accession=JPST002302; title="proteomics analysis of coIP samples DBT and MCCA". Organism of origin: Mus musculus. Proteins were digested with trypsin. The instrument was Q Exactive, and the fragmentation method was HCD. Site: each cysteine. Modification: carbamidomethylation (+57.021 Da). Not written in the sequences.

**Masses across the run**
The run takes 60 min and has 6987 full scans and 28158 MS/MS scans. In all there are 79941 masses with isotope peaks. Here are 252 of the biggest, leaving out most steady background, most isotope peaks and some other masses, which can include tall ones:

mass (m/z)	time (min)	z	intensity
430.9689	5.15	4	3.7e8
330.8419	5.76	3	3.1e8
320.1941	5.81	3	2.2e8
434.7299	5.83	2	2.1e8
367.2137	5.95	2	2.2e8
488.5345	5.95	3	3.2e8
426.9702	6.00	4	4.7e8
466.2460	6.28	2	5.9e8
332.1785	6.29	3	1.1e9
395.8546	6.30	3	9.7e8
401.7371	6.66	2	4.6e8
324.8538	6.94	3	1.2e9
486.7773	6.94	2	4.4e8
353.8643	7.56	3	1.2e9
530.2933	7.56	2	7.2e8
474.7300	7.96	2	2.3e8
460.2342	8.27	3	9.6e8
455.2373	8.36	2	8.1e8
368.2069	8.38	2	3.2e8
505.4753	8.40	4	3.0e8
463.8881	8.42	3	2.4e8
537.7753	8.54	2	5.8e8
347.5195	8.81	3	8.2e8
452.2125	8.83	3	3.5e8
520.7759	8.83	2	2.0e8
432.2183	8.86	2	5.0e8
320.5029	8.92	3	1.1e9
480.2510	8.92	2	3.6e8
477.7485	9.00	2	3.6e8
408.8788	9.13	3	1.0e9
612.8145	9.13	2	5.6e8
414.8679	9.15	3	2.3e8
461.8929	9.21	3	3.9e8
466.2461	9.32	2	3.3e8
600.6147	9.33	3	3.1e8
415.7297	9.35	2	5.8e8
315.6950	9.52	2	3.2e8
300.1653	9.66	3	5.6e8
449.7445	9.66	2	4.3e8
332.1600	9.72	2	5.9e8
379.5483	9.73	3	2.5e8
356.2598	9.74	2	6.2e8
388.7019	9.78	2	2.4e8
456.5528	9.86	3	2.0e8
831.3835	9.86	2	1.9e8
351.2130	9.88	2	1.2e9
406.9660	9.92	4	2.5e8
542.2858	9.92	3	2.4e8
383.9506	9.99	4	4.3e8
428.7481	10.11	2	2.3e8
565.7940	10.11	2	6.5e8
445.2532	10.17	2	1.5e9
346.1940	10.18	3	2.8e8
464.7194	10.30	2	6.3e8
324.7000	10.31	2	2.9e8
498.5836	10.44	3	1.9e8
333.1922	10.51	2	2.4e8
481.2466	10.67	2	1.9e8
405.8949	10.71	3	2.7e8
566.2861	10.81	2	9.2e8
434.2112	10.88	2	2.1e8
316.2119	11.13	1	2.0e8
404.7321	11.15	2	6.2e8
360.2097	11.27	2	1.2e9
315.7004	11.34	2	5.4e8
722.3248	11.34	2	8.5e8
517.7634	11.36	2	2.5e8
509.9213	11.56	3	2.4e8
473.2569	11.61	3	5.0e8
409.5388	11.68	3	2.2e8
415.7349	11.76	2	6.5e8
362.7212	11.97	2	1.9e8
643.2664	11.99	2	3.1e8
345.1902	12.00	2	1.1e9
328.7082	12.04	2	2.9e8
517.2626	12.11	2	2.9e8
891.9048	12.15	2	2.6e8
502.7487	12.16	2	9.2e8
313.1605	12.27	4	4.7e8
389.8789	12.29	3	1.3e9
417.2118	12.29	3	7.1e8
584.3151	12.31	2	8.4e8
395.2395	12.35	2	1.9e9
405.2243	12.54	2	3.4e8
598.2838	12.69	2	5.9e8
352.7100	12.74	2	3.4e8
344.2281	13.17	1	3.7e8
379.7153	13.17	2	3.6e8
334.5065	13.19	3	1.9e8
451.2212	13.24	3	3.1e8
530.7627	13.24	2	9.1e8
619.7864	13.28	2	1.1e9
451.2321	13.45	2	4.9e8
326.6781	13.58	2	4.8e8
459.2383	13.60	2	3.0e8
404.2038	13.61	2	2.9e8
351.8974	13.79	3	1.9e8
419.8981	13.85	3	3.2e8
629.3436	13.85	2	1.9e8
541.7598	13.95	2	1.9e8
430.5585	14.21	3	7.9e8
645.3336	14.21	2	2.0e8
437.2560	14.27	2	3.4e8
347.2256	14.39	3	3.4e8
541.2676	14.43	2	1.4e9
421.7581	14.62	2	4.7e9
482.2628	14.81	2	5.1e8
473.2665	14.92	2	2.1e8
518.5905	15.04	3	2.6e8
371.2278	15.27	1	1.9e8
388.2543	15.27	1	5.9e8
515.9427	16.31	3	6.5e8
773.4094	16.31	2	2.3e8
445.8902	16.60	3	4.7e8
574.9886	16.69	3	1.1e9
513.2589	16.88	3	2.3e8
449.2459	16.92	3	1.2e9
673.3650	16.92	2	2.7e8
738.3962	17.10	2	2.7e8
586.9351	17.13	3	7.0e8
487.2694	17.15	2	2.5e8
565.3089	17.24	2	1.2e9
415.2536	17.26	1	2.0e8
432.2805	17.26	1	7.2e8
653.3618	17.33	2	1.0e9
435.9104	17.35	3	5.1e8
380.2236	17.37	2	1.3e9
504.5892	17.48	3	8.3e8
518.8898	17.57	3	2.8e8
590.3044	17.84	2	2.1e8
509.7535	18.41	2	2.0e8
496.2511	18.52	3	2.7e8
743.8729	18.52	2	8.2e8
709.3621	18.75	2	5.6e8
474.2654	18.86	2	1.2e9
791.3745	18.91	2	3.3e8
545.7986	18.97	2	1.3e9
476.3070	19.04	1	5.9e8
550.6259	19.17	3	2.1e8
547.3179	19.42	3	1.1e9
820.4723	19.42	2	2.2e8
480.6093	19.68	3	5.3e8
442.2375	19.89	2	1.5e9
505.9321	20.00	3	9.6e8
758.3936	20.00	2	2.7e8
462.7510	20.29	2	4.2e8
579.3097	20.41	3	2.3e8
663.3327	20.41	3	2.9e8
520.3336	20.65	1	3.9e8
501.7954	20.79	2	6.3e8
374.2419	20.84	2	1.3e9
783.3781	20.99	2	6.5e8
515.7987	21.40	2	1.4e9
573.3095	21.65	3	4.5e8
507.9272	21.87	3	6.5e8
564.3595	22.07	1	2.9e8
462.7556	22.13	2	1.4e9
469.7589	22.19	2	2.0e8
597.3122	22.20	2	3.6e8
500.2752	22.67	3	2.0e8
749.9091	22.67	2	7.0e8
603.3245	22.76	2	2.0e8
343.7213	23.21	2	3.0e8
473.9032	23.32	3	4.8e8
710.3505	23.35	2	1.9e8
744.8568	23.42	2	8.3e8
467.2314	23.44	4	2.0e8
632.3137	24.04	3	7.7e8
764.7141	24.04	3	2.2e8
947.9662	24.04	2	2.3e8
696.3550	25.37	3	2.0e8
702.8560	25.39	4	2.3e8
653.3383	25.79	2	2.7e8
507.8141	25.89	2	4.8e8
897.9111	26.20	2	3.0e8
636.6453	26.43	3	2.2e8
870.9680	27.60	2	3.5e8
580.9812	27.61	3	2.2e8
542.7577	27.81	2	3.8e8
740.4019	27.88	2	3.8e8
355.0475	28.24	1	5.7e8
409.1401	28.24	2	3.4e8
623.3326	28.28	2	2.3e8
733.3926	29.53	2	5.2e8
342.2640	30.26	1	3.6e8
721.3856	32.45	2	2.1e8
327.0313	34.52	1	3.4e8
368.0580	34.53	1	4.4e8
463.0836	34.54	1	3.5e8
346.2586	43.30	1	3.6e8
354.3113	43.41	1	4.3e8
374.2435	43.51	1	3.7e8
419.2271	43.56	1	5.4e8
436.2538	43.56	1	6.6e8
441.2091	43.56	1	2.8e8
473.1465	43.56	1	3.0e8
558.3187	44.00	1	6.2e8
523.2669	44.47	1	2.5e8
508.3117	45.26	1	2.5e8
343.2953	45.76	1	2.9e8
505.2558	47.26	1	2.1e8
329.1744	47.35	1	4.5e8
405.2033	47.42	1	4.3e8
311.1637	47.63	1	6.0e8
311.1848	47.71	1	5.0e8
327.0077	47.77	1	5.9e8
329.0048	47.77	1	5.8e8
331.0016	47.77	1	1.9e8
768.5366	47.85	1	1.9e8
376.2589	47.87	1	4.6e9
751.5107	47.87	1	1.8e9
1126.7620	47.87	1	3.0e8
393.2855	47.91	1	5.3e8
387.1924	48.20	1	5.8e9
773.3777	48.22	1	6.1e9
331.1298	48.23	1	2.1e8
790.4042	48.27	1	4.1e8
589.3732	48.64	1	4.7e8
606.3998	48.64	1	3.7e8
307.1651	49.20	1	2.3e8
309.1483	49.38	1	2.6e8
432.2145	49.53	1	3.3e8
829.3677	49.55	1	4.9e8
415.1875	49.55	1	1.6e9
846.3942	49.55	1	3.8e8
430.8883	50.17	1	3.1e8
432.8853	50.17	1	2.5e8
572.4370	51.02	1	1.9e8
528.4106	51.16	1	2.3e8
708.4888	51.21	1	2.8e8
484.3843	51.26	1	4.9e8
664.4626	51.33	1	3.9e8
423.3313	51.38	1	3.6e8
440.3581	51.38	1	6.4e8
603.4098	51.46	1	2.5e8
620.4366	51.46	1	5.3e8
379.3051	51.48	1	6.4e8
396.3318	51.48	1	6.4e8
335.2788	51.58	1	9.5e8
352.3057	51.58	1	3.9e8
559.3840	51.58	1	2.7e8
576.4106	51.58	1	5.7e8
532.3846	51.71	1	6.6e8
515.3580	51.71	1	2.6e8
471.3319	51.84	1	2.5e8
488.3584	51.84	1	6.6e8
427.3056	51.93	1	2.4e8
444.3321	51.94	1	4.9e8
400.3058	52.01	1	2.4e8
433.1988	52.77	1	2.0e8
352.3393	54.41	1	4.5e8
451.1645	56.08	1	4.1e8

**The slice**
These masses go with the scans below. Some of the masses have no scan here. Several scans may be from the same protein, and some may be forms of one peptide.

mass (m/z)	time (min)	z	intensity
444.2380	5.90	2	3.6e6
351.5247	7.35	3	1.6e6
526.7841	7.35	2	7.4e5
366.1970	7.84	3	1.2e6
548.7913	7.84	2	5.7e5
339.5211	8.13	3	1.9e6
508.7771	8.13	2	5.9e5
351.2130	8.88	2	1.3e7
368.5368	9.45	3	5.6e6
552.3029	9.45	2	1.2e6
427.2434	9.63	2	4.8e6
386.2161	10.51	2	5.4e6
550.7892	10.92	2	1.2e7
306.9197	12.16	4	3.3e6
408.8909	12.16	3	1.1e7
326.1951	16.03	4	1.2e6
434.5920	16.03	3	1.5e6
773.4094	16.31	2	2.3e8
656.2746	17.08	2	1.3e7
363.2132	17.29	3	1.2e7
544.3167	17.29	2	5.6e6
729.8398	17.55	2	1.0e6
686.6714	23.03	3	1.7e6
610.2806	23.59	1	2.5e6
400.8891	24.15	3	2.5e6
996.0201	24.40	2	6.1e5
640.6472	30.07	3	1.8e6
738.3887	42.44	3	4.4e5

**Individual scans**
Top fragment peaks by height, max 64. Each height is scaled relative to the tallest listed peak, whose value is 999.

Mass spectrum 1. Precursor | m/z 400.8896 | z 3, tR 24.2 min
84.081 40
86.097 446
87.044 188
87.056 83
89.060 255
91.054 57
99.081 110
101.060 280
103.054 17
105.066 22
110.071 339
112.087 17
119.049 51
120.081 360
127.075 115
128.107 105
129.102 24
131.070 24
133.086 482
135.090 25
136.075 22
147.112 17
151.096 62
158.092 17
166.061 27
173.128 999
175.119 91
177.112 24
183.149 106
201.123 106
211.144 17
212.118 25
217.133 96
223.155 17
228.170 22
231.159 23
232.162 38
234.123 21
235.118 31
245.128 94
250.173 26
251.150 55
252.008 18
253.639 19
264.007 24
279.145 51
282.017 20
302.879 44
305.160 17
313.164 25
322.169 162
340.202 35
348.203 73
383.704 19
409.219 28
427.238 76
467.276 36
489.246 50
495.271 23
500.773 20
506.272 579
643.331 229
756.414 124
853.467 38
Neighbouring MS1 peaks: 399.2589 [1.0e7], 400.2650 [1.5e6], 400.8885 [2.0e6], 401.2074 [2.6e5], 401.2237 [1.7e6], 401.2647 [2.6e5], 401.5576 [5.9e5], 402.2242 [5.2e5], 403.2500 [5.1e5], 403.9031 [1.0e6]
Proposed peptide: SIFPIHPSFR
Estimated confidence: almost certain, 99%
Competing matches: none close
From: von Willebrand factor A domain-containing protein 8 (Vwa8, Q8CC88)
Identified fragments:
mz,ion
175.119,y1
409.219,y3
506.272,y4
253.639,y4 2+
643.331,y5
322.169,y5 2+
756.414,y6
853.467,y7
427.238,y7 2+
500.773,y8 2+
201.123,b2
158.092,y1-NH3
305.160,y2-NH3
489.246,y4-NH3
245.128,y4-NH3 2+
313.164,y5-H2O 2+
173.128,a2
183.149,internal PI-CO
211.144,internal PI
223.155,internal IH-CO
235.118,internal HP
251.150,internal IH
348.203,internal PIH
495.271,internal FPIH
86.097,imm(L/I)
110.071,imm(H)
112.087,imm(R-NH3)
120.081,imm(F)

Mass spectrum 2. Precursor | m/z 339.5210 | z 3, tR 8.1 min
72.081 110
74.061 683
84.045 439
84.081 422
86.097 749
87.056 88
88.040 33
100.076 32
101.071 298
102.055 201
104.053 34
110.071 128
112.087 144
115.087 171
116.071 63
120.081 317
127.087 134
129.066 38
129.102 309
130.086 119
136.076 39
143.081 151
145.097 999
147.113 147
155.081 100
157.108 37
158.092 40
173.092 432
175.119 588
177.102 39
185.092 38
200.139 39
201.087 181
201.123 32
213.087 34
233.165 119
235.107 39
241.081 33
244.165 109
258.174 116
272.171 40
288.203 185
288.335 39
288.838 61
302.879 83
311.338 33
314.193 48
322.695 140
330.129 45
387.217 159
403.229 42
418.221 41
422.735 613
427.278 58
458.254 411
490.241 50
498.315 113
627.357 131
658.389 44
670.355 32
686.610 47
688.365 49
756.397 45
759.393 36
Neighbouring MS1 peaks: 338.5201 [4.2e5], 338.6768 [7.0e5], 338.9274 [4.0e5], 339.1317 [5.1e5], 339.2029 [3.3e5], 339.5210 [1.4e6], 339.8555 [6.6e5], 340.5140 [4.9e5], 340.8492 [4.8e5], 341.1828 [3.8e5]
Proposed peptide: TAAEEALRR
Estimated confidence: almost certain, 99%
Competing matches: none close
From: Laminin subunit gamma-1 (Lamc1, P02468)
Identified fragments:
mz,ion
175.119,y1
258.174,y4 2+
322.695,y5 2+
387.217,y6 2+
422.735,y7 2+
458.254,y8 2+
173.092,b2
157.108,y1-H2O
158.092,y1-NH3
314.193,y2-NH3
427.278,y3-NH3
498.315,y4-NH3
627.357,y5-NH3
756.397,y6-NH3
155.081,b2-H2O
74.061,a1
145.097,a2
115.087,internal AA-CO
143.081,internal AA
201.087,internal AE
330.129,internal AEE
84.045,imm(E-H2O)
86.097,imm(L/I)
102.055,imm(E)
112.087,imm(R-NH3)

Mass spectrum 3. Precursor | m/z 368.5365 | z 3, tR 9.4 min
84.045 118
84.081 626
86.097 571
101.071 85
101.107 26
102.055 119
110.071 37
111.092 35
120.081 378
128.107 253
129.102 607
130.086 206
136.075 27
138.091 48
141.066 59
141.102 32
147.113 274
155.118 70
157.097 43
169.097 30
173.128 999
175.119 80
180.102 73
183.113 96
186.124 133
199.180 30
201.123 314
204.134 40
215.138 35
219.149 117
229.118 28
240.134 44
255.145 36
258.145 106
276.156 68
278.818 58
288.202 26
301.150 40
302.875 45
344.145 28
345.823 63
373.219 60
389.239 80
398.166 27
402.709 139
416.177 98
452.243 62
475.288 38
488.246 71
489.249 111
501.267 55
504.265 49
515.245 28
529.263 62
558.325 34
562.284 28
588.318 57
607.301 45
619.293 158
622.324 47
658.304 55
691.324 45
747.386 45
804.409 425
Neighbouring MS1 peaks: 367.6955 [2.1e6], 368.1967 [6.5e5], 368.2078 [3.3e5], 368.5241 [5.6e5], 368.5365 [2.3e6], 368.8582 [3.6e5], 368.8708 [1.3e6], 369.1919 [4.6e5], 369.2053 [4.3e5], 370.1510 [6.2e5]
Proposed peptide: VTVLDCQLR
Estimated confidence: highly likely, 85%
Competing matches: anything else [less likely, 15%]
From: Syntaxin-binding protein 4 (Stxbp4, Q9WV89)
Identified fragments:
mz,ion
175.119,y1
288.202,y2
691.324,y5
804.409,y6
402.709,y6 2+
452.243,y7 2+
201.123,b2
183.113,b2-H2O
173.128,a2
84.045,imm(Q-NH3)
86.097,imm(L/I)
101.071,imm(Q)

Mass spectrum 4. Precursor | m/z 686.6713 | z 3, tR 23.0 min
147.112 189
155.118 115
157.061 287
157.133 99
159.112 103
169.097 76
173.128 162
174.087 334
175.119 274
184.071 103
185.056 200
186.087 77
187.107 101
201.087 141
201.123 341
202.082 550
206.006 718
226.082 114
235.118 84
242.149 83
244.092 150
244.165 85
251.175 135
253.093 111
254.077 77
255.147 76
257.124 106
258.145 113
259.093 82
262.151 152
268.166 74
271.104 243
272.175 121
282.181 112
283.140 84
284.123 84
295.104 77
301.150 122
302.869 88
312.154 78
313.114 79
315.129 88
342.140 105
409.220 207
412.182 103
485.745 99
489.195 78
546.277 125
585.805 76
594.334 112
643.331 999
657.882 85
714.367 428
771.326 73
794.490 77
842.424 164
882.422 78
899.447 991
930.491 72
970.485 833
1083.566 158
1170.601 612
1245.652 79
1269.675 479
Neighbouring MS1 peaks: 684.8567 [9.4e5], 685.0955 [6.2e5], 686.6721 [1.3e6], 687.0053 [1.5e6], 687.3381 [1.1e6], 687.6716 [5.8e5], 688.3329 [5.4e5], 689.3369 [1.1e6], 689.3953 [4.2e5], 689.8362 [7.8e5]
Proposed peptide: NSSAENSVVSLAGQAPHFSR
Estimated confidence: almost certain, 99%
Competing matches: none close
From: Coiled-coil domain-containing protein 141 (Ccdc141, E9Q8Q6)
Identified fragments:
mz,ion
175.119,y1
262.151,y2
409.220,y3
546.277,y4
643.331,y5
714.367,y6
842.424,y7
899.447,y8
970.485,y9
485.745,y9 2+
1083.566,y10
1170.601,y11
585.805,y11 2+
1269.675,y12
202.082,b2
489.195,b5
882.422,y8-NH3
184.071,b2-H2O
185.056,b2-NH3
271.104,b3-H2O
342.140,b4-H2O
771.326,b8-H2O
174.087,a2
159.112,internal SV-CO
169.097,internal AP
173.128,internal SL-CO
186.087,internal GQ
187.107,internal SV
201.087,internal AE
201.123,internal SL
226.082,internal EN-H2O
235.118,internal PH
242.149,internal LAG
244.092,internal EN
257.124,internal AGQ
283.140,internal NSV-H2O
301.150,internal NSV
315.129,internal AEN

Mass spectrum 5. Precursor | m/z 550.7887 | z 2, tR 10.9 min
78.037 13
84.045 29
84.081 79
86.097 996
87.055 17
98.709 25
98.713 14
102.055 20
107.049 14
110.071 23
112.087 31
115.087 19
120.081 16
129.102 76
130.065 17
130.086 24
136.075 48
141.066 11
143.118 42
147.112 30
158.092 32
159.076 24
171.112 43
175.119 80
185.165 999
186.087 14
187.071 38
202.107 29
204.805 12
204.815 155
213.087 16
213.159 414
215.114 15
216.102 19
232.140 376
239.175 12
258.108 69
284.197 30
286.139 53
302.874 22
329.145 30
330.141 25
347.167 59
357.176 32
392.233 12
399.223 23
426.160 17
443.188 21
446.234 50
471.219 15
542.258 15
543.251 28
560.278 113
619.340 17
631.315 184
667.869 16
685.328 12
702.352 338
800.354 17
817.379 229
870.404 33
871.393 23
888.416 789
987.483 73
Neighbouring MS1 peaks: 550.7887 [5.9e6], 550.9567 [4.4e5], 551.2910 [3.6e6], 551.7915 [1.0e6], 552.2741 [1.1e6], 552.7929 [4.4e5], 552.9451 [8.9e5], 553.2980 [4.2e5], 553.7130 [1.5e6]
Proposed peptide: IVADAANVDGR
Estimated confidence: almost certain, 99%
Competing matches: none close
From: von Willebrand factor A domain-containing protein 8 (Vwa8, Q8CC88)
Identified fragments:
mz,ion
175.119,y1
232.140,y2
347.167,y3
446.234,y4
560.278,y5
631.315,y6
702.352,y7
817.379,y8
888.416,y9
987.483,y10
213.159,b2
284.197,b3
399.223,b4
158.092,y1-NH3
215.114,y2-NH3
330.141,y3-NH3
543.251,y5-NH3
685.328,y7-NH3
800.354,y8-NH3
870.404,y9-H2O
871.393,y9-NH3
185.165,a2
143.118,internal VA-CO
159.076,internal AD-CO
171.112,internal VA
186.087,internal AN
187.071,internal AD
258.108,internal ADA
286.139,internal VAD
329.145,internal NVD
357.176,internal VADA
86.097,imm(L/I)
87.055,imm(N)
112.087,imm(R-NH3)

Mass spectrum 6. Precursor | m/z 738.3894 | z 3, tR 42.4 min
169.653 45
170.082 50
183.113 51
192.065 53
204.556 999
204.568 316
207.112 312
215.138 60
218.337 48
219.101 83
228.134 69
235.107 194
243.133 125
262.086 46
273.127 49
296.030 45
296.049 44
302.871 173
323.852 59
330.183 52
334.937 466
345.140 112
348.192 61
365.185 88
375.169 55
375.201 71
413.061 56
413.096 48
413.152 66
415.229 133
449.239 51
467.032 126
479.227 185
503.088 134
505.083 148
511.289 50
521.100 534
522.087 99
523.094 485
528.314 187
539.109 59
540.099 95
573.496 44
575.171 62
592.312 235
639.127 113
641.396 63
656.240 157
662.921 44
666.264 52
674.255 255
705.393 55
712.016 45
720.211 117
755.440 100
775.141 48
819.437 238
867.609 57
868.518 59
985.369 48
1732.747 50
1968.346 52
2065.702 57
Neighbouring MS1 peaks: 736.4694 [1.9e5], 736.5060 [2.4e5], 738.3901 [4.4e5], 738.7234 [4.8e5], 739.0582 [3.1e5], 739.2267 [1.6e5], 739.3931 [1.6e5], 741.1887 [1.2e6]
Proposed peptide: SFLTQDLSLEFLNLINM(ox)AK
Estimated confidence: highly likely, 90%
Competing matches: none close
From: Coiled-coil domain-containing protein 141 (Ccdc141, E9Q8Q6)
Identified fragments:
mz,ion
365.185,y3
479.227,y4
592.312,y5
705.393,y6
819.437,y7
235.107,b2
348.192,b3
449.239,b4
415.229,y4-CH4SO
528.314,y5-CH4SO
641.396,y6-CH4SO
755.440,y7-CH4SO
868.518,y8-CH4SO
330.183,b3-H2O
207.112,a2

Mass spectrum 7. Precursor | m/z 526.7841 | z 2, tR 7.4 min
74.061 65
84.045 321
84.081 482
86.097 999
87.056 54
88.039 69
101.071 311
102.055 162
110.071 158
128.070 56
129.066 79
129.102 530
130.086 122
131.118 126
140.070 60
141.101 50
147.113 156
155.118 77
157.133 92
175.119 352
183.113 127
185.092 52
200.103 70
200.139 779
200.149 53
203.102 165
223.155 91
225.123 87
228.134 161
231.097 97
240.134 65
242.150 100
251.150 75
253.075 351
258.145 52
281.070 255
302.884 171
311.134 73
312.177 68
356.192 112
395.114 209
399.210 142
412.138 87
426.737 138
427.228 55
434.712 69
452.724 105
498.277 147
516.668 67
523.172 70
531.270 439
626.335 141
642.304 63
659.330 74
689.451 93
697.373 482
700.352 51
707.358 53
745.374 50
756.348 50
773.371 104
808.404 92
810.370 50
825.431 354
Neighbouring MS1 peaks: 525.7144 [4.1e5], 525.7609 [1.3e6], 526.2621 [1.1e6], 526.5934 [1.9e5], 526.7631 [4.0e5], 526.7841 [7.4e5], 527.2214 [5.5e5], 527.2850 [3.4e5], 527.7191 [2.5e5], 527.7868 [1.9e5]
Proposed peptide: NLQAQVSHR
Estimated confidence: almost certain, 99%
Competing matches: none close
From: Peroxisomal acyl-coenzyme A oxidase 1 (Acox1, Q9R0H0)
Identified fragments:
mz,ion
175.119,y1
312.177,y2
399.210,y3
498.277,y4
626.335,y5
697.373,y6
825.431,y7
228.134,b2
356.192,b3
427.228,b4
808.404,y7-NH3
87.056,a1
200.139,a2
84.045,imm(Q-NH3)
86.097,imm(L/I)
101.071,imm(Q)
110.071,imm(H)

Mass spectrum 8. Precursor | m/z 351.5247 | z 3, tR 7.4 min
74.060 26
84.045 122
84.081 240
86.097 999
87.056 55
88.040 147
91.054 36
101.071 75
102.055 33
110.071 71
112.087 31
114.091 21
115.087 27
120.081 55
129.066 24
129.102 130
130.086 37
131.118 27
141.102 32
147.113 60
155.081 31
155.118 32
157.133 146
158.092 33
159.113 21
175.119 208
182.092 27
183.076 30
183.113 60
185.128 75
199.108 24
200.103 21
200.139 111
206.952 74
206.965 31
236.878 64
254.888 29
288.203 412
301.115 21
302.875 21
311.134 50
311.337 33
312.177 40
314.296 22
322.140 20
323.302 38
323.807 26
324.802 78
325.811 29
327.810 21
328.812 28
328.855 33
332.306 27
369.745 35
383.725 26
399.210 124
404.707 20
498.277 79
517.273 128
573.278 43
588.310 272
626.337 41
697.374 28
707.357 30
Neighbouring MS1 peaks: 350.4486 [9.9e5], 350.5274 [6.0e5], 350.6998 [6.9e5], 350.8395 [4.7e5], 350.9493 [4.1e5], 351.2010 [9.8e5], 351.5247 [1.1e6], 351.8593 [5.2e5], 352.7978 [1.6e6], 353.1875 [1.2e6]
The same neutral mass as scan 7, in a different charge state and at about the same time. Recurring here: that scan's y1, y2, y3, y4, y5 and y6.
Proposed peptide: NLQAQVSHR
Estimated confidence: almost certain, 99%
Competing matches: none close
From: Peroxisomal acyl-coenzyme A oxidase 1 (Acox1, Q9R0H0)
Identified fragments:
mz,ion
175.119,y1
312.177,y2
399.210,y3
498.277,y4
626.337,y5
697.374,y6
158.092,y1-NH3
404.707,y7-NH3 2+
87.056,a1
200.139,a2
84.045,imm(Q-NH3)
86.097,imm(L/I)
101.071,imm(Q)
110.071,imm(H)
112.087,imm(R-NH3)

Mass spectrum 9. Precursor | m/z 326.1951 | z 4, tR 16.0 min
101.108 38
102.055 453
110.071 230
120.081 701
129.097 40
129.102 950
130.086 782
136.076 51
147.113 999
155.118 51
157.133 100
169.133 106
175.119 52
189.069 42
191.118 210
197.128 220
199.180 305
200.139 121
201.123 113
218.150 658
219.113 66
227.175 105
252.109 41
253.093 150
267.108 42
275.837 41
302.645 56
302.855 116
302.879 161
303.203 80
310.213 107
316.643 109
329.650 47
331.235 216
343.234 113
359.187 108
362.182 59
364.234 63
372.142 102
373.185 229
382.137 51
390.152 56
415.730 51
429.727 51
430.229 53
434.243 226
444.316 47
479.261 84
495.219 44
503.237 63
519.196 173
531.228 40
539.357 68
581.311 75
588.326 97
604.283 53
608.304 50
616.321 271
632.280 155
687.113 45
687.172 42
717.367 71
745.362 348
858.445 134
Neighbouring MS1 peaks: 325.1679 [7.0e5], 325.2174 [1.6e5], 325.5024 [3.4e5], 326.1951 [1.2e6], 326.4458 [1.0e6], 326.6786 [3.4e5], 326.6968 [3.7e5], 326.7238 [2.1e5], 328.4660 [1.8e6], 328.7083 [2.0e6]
Proposed peptide: LLHDHELLLAK
Estimated confidence: almost certain, 99%
Competing matches: none close
From: Coiled-coil domain-containing protein 141 (Ccdc141, E9Q8Q6)
Identified fragments:
mz,ion
147.113,y1
218.150,y2
331.235,y3
444.316,y4
227.175,b2
364.234,b3
479.261,b4
616.321,b5
745.362,b6
373.185,b6 2+
858.445,b7
429.727,b7 2+
129.102,y1-H2O
130.086,y1-NH3
200.139,y2-H2O
201.123,y2-NH3
199.180,a2
588.326,a5
717.367,a6
253.093,internal HD
267.108,internal HE
382.137,internal DHE
390.152,internal HDH
495.219,internal DHEL
503.237,internal LHDH
519.196,internal HDHE
101.108,imm(K)
102.055,imm(E)
110.071,imm(H)
430.229,b7 2+ 13C

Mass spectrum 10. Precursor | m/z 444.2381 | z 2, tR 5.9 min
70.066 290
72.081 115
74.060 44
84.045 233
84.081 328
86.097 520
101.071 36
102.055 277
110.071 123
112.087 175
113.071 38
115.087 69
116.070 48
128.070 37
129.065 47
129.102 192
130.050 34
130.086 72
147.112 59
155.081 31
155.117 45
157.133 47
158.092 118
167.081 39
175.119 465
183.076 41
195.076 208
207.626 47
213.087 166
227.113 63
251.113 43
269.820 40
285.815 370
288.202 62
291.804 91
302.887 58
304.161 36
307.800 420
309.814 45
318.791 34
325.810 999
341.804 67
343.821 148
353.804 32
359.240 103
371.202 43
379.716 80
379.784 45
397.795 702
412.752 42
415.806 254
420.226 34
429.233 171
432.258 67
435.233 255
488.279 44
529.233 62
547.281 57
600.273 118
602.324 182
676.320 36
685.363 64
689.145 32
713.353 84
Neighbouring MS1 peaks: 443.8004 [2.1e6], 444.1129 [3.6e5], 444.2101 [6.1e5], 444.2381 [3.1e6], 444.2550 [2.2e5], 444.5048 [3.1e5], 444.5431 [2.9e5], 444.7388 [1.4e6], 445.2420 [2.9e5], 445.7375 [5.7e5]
Proposed peptide: RENEALR
Estimated confidence: about even, 50%
Competing matches: RENEAIR [about even, 50%]
These differ only by I and L, which have the same mass.
From: Protein FAM184B (Fam184b, Q0KK56) (or a close relative)
Identified fragments (best match):
mz,ion
175.119,y1
288.202,y2
359.240,y3
488.279,y4
602.324,y5
529.233,b4
600.273,b5
713.353,b6
158.092,y1-NH3
685.363,a6
435.233,parent-H2O 2+
84.045,imm(E-H2O)
86.097,imm(L/I)
102.055,imm(E)
112.087,imm(R-NH3)

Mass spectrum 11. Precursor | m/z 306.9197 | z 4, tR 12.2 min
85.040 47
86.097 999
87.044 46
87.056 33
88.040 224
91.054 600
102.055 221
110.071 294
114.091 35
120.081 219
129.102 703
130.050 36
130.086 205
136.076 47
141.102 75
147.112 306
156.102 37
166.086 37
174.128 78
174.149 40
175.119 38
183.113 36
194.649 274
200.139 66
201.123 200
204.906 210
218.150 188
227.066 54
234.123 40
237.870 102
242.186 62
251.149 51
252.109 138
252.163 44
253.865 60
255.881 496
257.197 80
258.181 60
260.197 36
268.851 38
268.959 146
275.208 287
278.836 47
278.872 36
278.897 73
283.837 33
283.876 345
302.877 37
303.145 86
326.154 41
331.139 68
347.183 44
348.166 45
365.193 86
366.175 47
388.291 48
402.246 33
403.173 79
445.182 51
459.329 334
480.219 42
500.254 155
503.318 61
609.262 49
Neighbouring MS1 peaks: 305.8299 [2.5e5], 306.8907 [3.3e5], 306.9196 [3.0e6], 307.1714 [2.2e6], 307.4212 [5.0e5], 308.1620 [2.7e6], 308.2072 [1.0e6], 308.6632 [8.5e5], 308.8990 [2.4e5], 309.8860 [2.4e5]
Proposed peptide: DIHNLEDIKK
Estimated confidence: almost certain, 99%
Competing matches: none close
From: Laminin subunit gamma-1 (Lamc1, P02468)
Identified fragments:
mz,ion
147.112,y1
275.208,y2
388.291,y3
194.649,y3 2+
503.318,y4
252.163,y4 2+
366.175,b3
480.219,b4
129.102,y1-H2O
130.086,y1-NH3
257.197,y2-H2O
258.181,y2-NH3
348.166,b3-H2O
88.040,a1
201.123,a2
365.193,internal IHN
86.097,imm(L/I)
87.056,imm(N)
102.055,imm(E)
110.071,imm(H)

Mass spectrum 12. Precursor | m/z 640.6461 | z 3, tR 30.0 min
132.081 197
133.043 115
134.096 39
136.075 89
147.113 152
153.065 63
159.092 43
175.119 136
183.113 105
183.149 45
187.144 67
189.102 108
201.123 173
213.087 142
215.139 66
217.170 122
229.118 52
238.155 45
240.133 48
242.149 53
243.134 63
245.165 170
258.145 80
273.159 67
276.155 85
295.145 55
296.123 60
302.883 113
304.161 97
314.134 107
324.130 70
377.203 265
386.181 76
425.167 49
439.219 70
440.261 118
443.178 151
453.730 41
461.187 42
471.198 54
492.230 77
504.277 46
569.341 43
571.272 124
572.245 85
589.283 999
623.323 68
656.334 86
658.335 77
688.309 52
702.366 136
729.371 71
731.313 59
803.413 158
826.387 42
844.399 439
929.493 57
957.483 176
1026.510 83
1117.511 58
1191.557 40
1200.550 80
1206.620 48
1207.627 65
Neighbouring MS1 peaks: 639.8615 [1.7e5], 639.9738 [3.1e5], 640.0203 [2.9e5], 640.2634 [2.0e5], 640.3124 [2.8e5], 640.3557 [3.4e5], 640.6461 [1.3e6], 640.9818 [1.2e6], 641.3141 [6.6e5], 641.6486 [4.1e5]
Proposed peptide: KM(ox)GVPEADLCSP(ox)SDLLR
Estimated confidence: less likely, 35%
Competing matches: anything else [more likely than not, 65%]
From: Leucine-rich repeat and calponin homology domain-containing protein 4 (Lrch4, Q921G6), if the peptide is right
Identified fragments:
mz,ion
175.119,y1
803.413,y7
1191.557,y10
658.335,b6
729.371,b7
844.399,b8
957.483,b9
1117.511,b10
826.387,b8-H2O
133.043,imm(C(cam))

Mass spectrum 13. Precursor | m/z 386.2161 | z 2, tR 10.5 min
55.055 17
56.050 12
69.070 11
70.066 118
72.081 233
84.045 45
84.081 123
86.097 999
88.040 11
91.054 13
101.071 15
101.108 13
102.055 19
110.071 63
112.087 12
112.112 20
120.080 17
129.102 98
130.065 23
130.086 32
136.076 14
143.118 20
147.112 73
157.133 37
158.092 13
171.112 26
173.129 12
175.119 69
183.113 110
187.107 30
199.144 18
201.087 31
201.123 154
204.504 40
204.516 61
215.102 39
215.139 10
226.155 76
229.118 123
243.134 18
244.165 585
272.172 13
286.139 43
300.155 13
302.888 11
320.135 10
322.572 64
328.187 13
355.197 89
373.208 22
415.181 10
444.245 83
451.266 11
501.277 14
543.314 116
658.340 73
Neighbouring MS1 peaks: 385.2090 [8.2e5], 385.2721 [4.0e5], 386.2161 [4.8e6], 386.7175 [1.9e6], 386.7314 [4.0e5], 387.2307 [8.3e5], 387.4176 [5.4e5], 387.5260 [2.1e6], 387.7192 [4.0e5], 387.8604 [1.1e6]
Proposed peptide: LDVAEPK
Estimated confidence: almost certain, 99%
Competing matches: none close
From: Obscurin (Obscn, A2AAJ9)
Identified fragments:
mz,ion
147.112,y1
244.165,y2
373.208,y3
444.245,y4
543.314,y5
658.340,y6
229.118,b2
328.187,b3
129.102,y1-H2O
130.086,y1-NH3
226.155,y2-H2O
355.197,y3-H2O
201.123,a2
143.118,internal VA-CO
171.112,internal VA
187.107,internal DV-CO
201.087,internal AE
215.102,internal DV
286.139,internal DVA
300.155,internal VAE
415.181,internal DVAE
70.066,imm(P)
72.081,imm(V)
84.045,imm(E-H2O)
84.081,imm(K-NH3)
86.097,imm(L/I)
88.040,imm(D)
101.108,imm(K)
102.055,imm(E)

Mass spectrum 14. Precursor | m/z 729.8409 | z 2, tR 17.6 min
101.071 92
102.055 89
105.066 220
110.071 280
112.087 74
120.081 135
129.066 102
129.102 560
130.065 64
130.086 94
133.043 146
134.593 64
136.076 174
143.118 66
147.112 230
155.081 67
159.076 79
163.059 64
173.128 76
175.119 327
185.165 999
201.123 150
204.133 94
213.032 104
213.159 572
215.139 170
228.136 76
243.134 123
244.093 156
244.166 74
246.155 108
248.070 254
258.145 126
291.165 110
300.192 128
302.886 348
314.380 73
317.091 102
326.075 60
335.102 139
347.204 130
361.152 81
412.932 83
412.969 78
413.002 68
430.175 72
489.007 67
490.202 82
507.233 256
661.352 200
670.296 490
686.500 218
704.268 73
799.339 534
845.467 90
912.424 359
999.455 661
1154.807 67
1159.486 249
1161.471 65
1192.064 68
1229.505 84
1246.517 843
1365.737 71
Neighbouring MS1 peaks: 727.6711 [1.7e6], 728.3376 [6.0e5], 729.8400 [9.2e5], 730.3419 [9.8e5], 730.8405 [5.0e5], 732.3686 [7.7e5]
Proposed peptide: VLSCSLEYCTAR
Estimated confidence: almost certain, 99%
Competing matches: none close
From: Coiled-coil domain-containing protein 141 (Ccdc141, E9Q8Q6)
Identified fragments:
mz,ion
175.119,y1
246.155,y2
347.204,y3
507.233,y4
670.296,y5
799.339,y6
912.424,y7
999.455,y8
1159.486,y9
1246.517,y10
213.159,b2
300.192,b3
490.202,y4-NH3
185.165,a2
173.128,internal LS-CO
201.123,internal LS
215.139,internal LE-CO
243.134,internal LE
248.070,internal SC
317.091,internal SCS-H2O
335.102,internal SCS
361.152,internal LSC
102.055,imm(E)
112.087,imm(R-NH3)
133.043,imm(C(cam))
136.076,imm(Y)

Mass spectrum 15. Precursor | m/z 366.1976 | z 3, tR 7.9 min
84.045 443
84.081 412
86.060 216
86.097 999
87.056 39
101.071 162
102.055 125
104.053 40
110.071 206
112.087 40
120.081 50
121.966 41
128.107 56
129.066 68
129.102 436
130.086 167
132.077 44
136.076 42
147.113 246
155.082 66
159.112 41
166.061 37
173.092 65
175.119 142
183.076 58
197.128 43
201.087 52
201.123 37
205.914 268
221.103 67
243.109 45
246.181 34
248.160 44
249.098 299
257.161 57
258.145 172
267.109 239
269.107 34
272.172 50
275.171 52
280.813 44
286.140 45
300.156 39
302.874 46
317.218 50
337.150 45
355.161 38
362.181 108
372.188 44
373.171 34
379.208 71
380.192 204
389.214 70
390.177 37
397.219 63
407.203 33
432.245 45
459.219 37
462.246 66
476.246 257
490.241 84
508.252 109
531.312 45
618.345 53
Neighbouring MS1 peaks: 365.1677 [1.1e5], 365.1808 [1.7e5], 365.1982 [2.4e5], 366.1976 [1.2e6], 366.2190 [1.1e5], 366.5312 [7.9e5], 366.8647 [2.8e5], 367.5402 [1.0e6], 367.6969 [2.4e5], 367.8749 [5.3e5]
Proposed peptide: EHLQLSNQK
Estimated confidence: almost certain, 99%
Competing matches: none close
From: Coiled-coil domain-containing protein 141 (Ccdc141, E9Q8Q6)
Identified fragments:
mz,ion
147.113,y1
275.171,y2
389.214,y3
476.246,y4
267.109,b2
380.192,b3
508.252,b4
129.102,y1-H2O
130.086,y1-NH3
257.161,y2-H2O
258.145,y2-NH3
372.188,y3-NH3
459.219,y4-NH3
249.098,b2-H2O
362.181,b3-H2O
490.241,b4-H2O
102.055,a1
201.123,internal LS
243.109,internal NQ
379.208,internal HLQ
84.045,imm(E-H2O)
84.081,imm(K-NH3)
86.097,imm(L/I)
87.056,imm(N)
101.071,imm(Q)
110.071,imm(H)

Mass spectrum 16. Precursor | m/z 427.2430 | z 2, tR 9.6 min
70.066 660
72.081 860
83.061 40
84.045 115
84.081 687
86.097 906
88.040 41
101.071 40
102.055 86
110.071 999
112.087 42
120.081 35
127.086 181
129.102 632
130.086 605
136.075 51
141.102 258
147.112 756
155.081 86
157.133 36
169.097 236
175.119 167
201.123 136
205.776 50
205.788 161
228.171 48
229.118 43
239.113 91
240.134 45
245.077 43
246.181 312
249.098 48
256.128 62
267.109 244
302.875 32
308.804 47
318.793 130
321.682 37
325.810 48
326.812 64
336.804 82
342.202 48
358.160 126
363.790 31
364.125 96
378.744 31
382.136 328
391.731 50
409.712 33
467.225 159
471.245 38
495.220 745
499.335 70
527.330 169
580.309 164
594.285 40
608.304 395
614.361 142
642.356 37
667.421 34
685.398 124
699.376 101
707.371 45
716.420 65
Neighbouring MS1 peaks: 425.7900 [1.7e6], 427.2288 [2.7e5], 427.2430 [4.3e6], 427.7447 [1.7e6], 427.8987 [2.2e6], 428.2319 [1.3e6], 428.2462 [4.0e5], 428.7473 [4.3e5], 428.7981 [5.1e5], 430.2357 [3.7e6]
Proposed peptide: HEDLIVK
Estimated confidence: almost certain, 99%
Competing matches: none close
From: Coiled-coil domain-containing protein 141 (Ccdc141, E9Q8Q6)
Identified fragments:
mz,ion
147.112,y1
246.181,y2
716.420,y6
267.109,b2
382.136,b3
495.220,b4
608.304,b5
707.371,b6
129.102,y1-H2O
130.086,y1-NH3
228.171,y2-H2O
249.098,b2-H2O
364.125,b3-H2O
239.113,a2
467.225,a4
580.309,a5
201.123,internal DL-CO
229.118,internal DL
245.077,internal ED
342.202,internal DLI
358.160,internal EDL
471.245,internal EDLI
72.081,imm(V)
84.045,imm(E-H2O)
84.081,imm(K-NH3)
86.097,imm(L/I)
88.040,imm(D)
102.055,imm(E)
110.071,imm(H)

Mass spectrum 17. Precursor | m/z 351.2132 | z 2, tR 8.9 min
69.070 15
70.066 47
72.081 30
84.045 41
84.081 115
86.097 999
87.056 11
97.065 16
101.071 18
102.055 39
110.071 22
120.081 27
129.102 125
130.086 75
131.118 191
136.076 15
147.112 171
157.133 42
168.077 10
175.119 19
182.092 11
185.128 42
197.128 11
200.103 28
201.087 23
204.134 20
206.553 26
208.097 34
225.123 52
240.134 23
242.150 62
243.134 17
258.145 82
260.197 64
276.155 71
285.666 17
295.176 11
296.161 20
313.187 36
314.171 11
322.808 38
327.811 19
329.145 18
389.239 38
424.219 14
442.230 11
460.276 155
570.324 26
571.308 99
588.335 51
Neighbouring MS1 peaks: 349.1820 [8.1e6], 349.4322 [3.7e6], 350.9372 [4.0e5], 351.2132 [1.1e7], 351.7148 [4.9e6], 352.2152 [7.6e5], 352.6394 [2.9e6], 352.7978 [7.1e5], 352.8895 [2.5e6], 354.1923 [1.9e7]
Proposed peptide: ALGALEK
Estimated confidence: highly likely, 85%
Competing matches: LAGALEK [less likely, 10%]
The peaks leave doubt about the order of one residue pair.
From: Leucine-rich repeat flightless-interacting protein 2 (Lrrfip2, A0A668KLE1)
Identified fragments (best match):
mz,ion
147.112,y1
276.155,y2
389.239,y3
460.276,y4
185.128,b2
242.150,b3
313.187,b4
129.102,y1-H2O
130.086,y1-NH3
258.145,y2-H2O
295.176,b4-H2O
157.133,a2
225.123,internal LE-H2O
243.134,internal LE
296.161,internal ALE-H2O
314.171,internal ALE
84.045,imm(E-H2O)
84.081,imm(K-NH3)
86.097,imm(L/I)
102.055,imm(E)

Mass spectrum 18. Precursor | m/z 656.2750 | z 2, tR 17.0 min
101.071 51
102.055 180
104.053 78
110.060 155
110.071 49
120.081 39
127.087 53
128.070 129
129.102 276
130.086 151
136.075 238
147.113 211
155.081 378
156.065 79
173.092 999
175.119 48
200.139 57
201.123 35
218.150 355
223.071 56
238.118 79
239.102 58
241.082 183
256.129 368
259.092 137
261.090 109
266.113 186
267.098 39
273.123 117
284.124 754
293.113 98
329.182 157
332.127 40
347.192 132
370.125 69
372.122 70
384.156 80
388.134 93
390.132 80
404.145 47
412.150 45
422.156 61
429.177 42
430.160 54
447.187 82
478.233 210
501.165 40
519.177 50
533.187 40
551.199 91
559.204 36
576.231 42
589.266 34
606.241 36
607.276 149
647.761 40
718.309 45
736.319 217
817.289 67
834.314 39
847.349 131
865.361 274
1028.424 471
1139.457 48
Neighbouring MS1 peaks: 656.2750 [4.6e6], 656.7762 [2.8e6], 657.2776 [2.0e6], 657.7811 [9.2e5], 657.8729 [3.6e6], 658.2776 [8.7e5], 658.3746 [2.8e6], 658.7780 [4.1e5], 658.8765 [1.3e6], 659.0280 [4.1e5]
Proposed peptide: (pyro)-QEYDEM(ox)VAEAK
Estimated confidence: almost certain, 99%
Competing matches: none close
From: TBC1 domain family member 12 (Tbc1d12, Q6A039)
Identified fragments:
mz,ion
147.113,y1
218.150,y2
347.192,y3
241.082,b2
404.145,b3
519.177,b4
129.102,y1-H2O
130.086,y1-NH3
200.139,y2-H2O
201.123,y2-NH3
329.182,y3-H2O
223.071,b2-H2O
501.165,b4-H2O
647.761,parent-NH3 2+
101.071,imm(Q)
102.055,imm(E)
104.053,imm(M)
136.075,imm(Y)

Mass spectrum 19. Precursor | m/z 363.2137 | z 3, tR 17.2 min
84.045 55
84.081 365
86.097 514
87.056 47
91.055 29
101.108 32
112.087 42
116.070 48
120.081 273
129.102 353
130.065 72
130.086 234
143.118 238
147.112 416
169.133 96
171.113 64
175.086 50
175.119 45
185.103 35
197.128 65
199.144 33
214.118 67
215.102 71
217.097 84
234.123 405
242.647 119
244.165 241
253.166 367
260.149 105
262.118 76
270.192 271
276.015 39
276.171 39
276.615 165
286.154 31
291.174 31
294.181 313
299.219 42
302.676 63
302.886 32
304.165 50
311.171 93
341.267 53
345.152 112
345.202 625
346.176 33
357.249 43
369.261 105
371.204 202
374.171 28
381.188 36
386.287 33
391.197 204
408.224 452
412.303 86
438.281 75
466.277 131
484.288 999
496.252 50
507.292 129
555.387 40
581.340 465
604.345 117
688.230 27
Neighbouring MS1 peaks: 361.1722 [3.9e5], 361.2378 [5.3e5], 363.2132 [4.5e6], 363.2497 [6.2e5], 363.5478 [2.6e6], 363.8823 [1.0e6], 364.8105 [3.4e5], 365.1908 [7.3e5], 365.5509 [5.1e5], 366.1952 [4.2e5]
Proposed peptide: LRVDPVNFK
Estimated confidence: almost certain, 99%
Competing matches: none close
From: Hemoglobin subunit alpha (Hba, P01942) (or a close relative)
Identified fragments:
mz,ion
147.112,y1
294.181,y2
408.224,y3
507.292,y4
604.345,y5
302.676,y5 2+
270.192,b2
369.261,b3
484.288,b4
242.647,b4 2+
581.340,b5
291.174,b5 2+
129.102,y1-H2O
130.086,y1-NH3
276.171,y2-H2O
391.197,y3-NH3
253.166,b2-NH3
466.277,b4-H2O
341.267,a3
169.133,internal PV-CO
197.128,internal PV
214.118,internal VN
215.102,internal VD
234.123,internal NF-CO
262.118,internal NF
311.171,internal PVN
371.204,internal RVD
84.081,imm(K-NH3)
86.097,imm(L/I)
87.056,imm(N)
101.108,imm(K)
112.087,imm(R-NH3)
120.081,imm(F)

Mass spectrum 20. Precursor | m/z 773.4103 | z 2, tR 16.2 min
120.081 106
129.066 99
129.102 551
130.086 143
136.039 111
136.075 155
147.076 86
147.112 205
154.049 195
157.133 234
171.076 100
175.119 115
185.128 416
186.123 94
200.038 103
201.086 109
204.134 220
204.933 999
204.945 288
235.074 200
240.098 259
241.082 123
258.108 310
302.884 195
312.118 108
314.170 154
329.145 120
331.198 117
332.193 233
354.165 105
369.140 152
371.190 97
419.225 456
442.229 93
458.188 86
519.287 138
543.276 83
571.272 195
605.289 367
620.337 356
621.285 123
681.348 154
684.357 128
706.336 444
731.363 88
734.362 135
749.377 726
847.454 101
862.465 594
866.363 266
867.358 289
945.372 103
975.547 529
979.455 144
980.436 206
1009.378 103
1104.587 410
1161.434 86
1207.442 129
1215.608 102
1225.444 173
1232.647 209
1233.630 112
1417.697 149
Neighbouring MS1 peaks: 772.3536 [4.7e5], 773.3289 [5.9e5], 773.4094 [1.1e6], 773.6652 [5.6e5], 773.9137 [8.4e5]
Proposed peptide: AIEGAQ(deam)RAAAMARTK
Estimated confidence: more likely than not, 65%
Competing matches: anything else [less likely, 35%]
From: Junctophilin-1 (Jph1, Q9ET80), if the peptide is right
Identified fragments:
mz,ion
147.112,y1
975.547,y9
1104.587,y10
1232.647,y12
681.348,y13 2+
185.128,b2
314.170,b3
371.190,b4
442.229,b5
571.272,b6
129.102,y1-H2O
130.086,y1-NH3
1215.608,y12-NH3
157.133,a2
543.276,a6
240.098,internal EGA-H2O
258.108,internal EGA

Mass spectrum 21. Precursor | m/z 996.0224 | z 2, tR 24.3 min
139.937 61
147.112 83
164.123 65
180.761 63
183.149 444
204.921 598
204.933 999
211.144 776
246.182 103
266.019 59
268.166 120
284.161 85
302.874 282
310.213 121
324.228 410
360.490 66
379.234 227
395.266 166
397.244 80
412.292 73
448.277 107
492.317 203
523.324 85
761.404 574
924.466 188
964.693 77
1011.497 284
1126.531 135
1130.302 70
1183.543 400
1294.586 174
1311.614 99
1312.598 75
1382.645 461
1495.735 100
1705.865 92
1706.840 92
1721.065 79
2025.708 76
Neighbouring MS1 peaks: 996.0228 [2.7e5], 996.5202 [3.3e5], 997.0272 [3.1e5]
Proposed peptide: VSVPLIAQGN(deam)SYPSETTVK
Estimated confidence: almost certain, 99%
Competing matches: none close
From: Laminin subunit gamma-1 (Lamc1, P02468)
Identified fragments:
mz,ion
147.112,y1
246.182,y2
448.277,y4
761.404,y7
924.466,y8
1011.497,y9
1126.531,y10
1183.543,y11
1311.614,y12
1382.645,y13
1495.735,y14
1705.865,y16
1294.586,y12-NH3
268.166,b3-H2O
284.161,internal SVP
310.213,internal VPL
324.228,internal PLI
395.266,internal PLIA
397.244,internal SVPL
523.324,internal PLIAQ

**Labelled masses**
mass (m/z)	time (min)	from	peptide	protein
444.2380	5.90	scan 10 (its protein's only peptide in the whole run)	RENEALR (I or L uncertain)	Fam184b (or a close relative) (rests on one peptide)
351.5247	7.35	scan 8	NLQAQVSHR	Acox1
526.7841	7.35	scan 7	NLQAQVSHR	Acox1
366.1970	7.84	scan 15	EHLQLSNQK	Ccdc141
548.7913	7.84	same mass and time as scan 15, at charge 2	EHLQLSNQK	Ccdc141
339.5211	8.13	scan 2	TAAEEALRR	Lamc1
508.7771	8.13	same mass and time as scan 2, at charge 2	TAAEEALRR	Lamc1
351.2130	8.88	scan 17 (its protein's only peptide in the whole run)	ALGALEK	Lrrfip2 (rests on one peptide)
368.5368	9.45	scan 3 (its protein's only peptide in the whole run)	VTVLDCQLR	Stxbp4 (rests on one peptide)
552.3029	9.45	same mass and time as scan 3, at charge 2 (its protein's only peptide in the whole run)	VTVLDCQLR	Stxbp4 (rests on one peptide)
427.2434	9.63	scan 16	HEDLIVK	Ccdc141
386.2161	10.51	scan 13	LDVAEPK	Obscn
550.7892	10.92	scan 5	IVADAANVDGR	Vwa8
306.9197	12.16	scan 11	DIHNLEDIKK	Lamc1
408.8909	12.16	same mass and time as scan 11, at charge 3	DIHNLEDIKK	Lamc1
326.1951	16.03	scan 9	LLHDHELLLAK	Ccdc141
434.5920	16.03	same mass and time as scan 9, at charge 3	LLHDHELLLAK	Ccdc141
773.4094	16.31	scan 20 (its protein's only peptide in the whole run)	AIEGAQ(deam)RAAAMARTK (uncertain)	Jph1, if the peptide is right (rests on one peptide)
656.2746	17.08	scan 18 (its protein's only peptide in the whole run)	(pyro)-QEYDEM(ox)VAEAK	Tbc1d12 (rests on one peptide)
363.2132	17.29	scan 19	LRVDPVNFK	Hba (or a close relative)
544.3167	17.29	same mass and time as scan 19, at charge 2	LRVDPVNFK	Hba (or a close relative)
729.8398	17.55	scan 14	VLSCSLEYCTAR	Ccdc141
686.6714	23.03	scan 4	NSSAENSVVSLAGQAPHFSR	Ccdc141
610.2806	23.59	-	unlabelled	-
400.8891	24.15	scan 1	SIFPIHPSFR	Vwa8
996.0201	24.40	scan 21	VSVPLIAQGN(deam)SYPSETTVK	Lamc1
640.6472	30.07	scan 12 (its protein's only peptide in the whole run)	KM(ox)GVPEADLCSP(ox)SDLLR (only a guess)	Lrch4, if the peptide is right (rests on one peptide)
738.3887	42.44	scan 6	SFLTQDLSLEFLNLINM(ox)AK	Ccdc141

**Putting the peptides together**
- Scans 1 and 5: 2 peptides of von Willebrand factor A domain-containing protein 8 (Vwa8, Q8CC88). These scans cover residues 567-576 and 876-886 of its 1905 residues.
- Scans 2, 11 and 21: 3 peptides of Laminin subunit gamma-1 (Lamc1, P02468). These scans cover residues 602-620, 1380-1388 and 1583-1592 of its 1607 residues.
- Scans 4, 6, 9, 14, 15 and 16: 6 peptides of Coiled-coil domain-containing protein 141 (Ccdc141, E9Q8Q6). These scans cover residues 63-73, 291-297, 325-333, 617-635, 892-903 and 1395-1414 of its 1531 residues.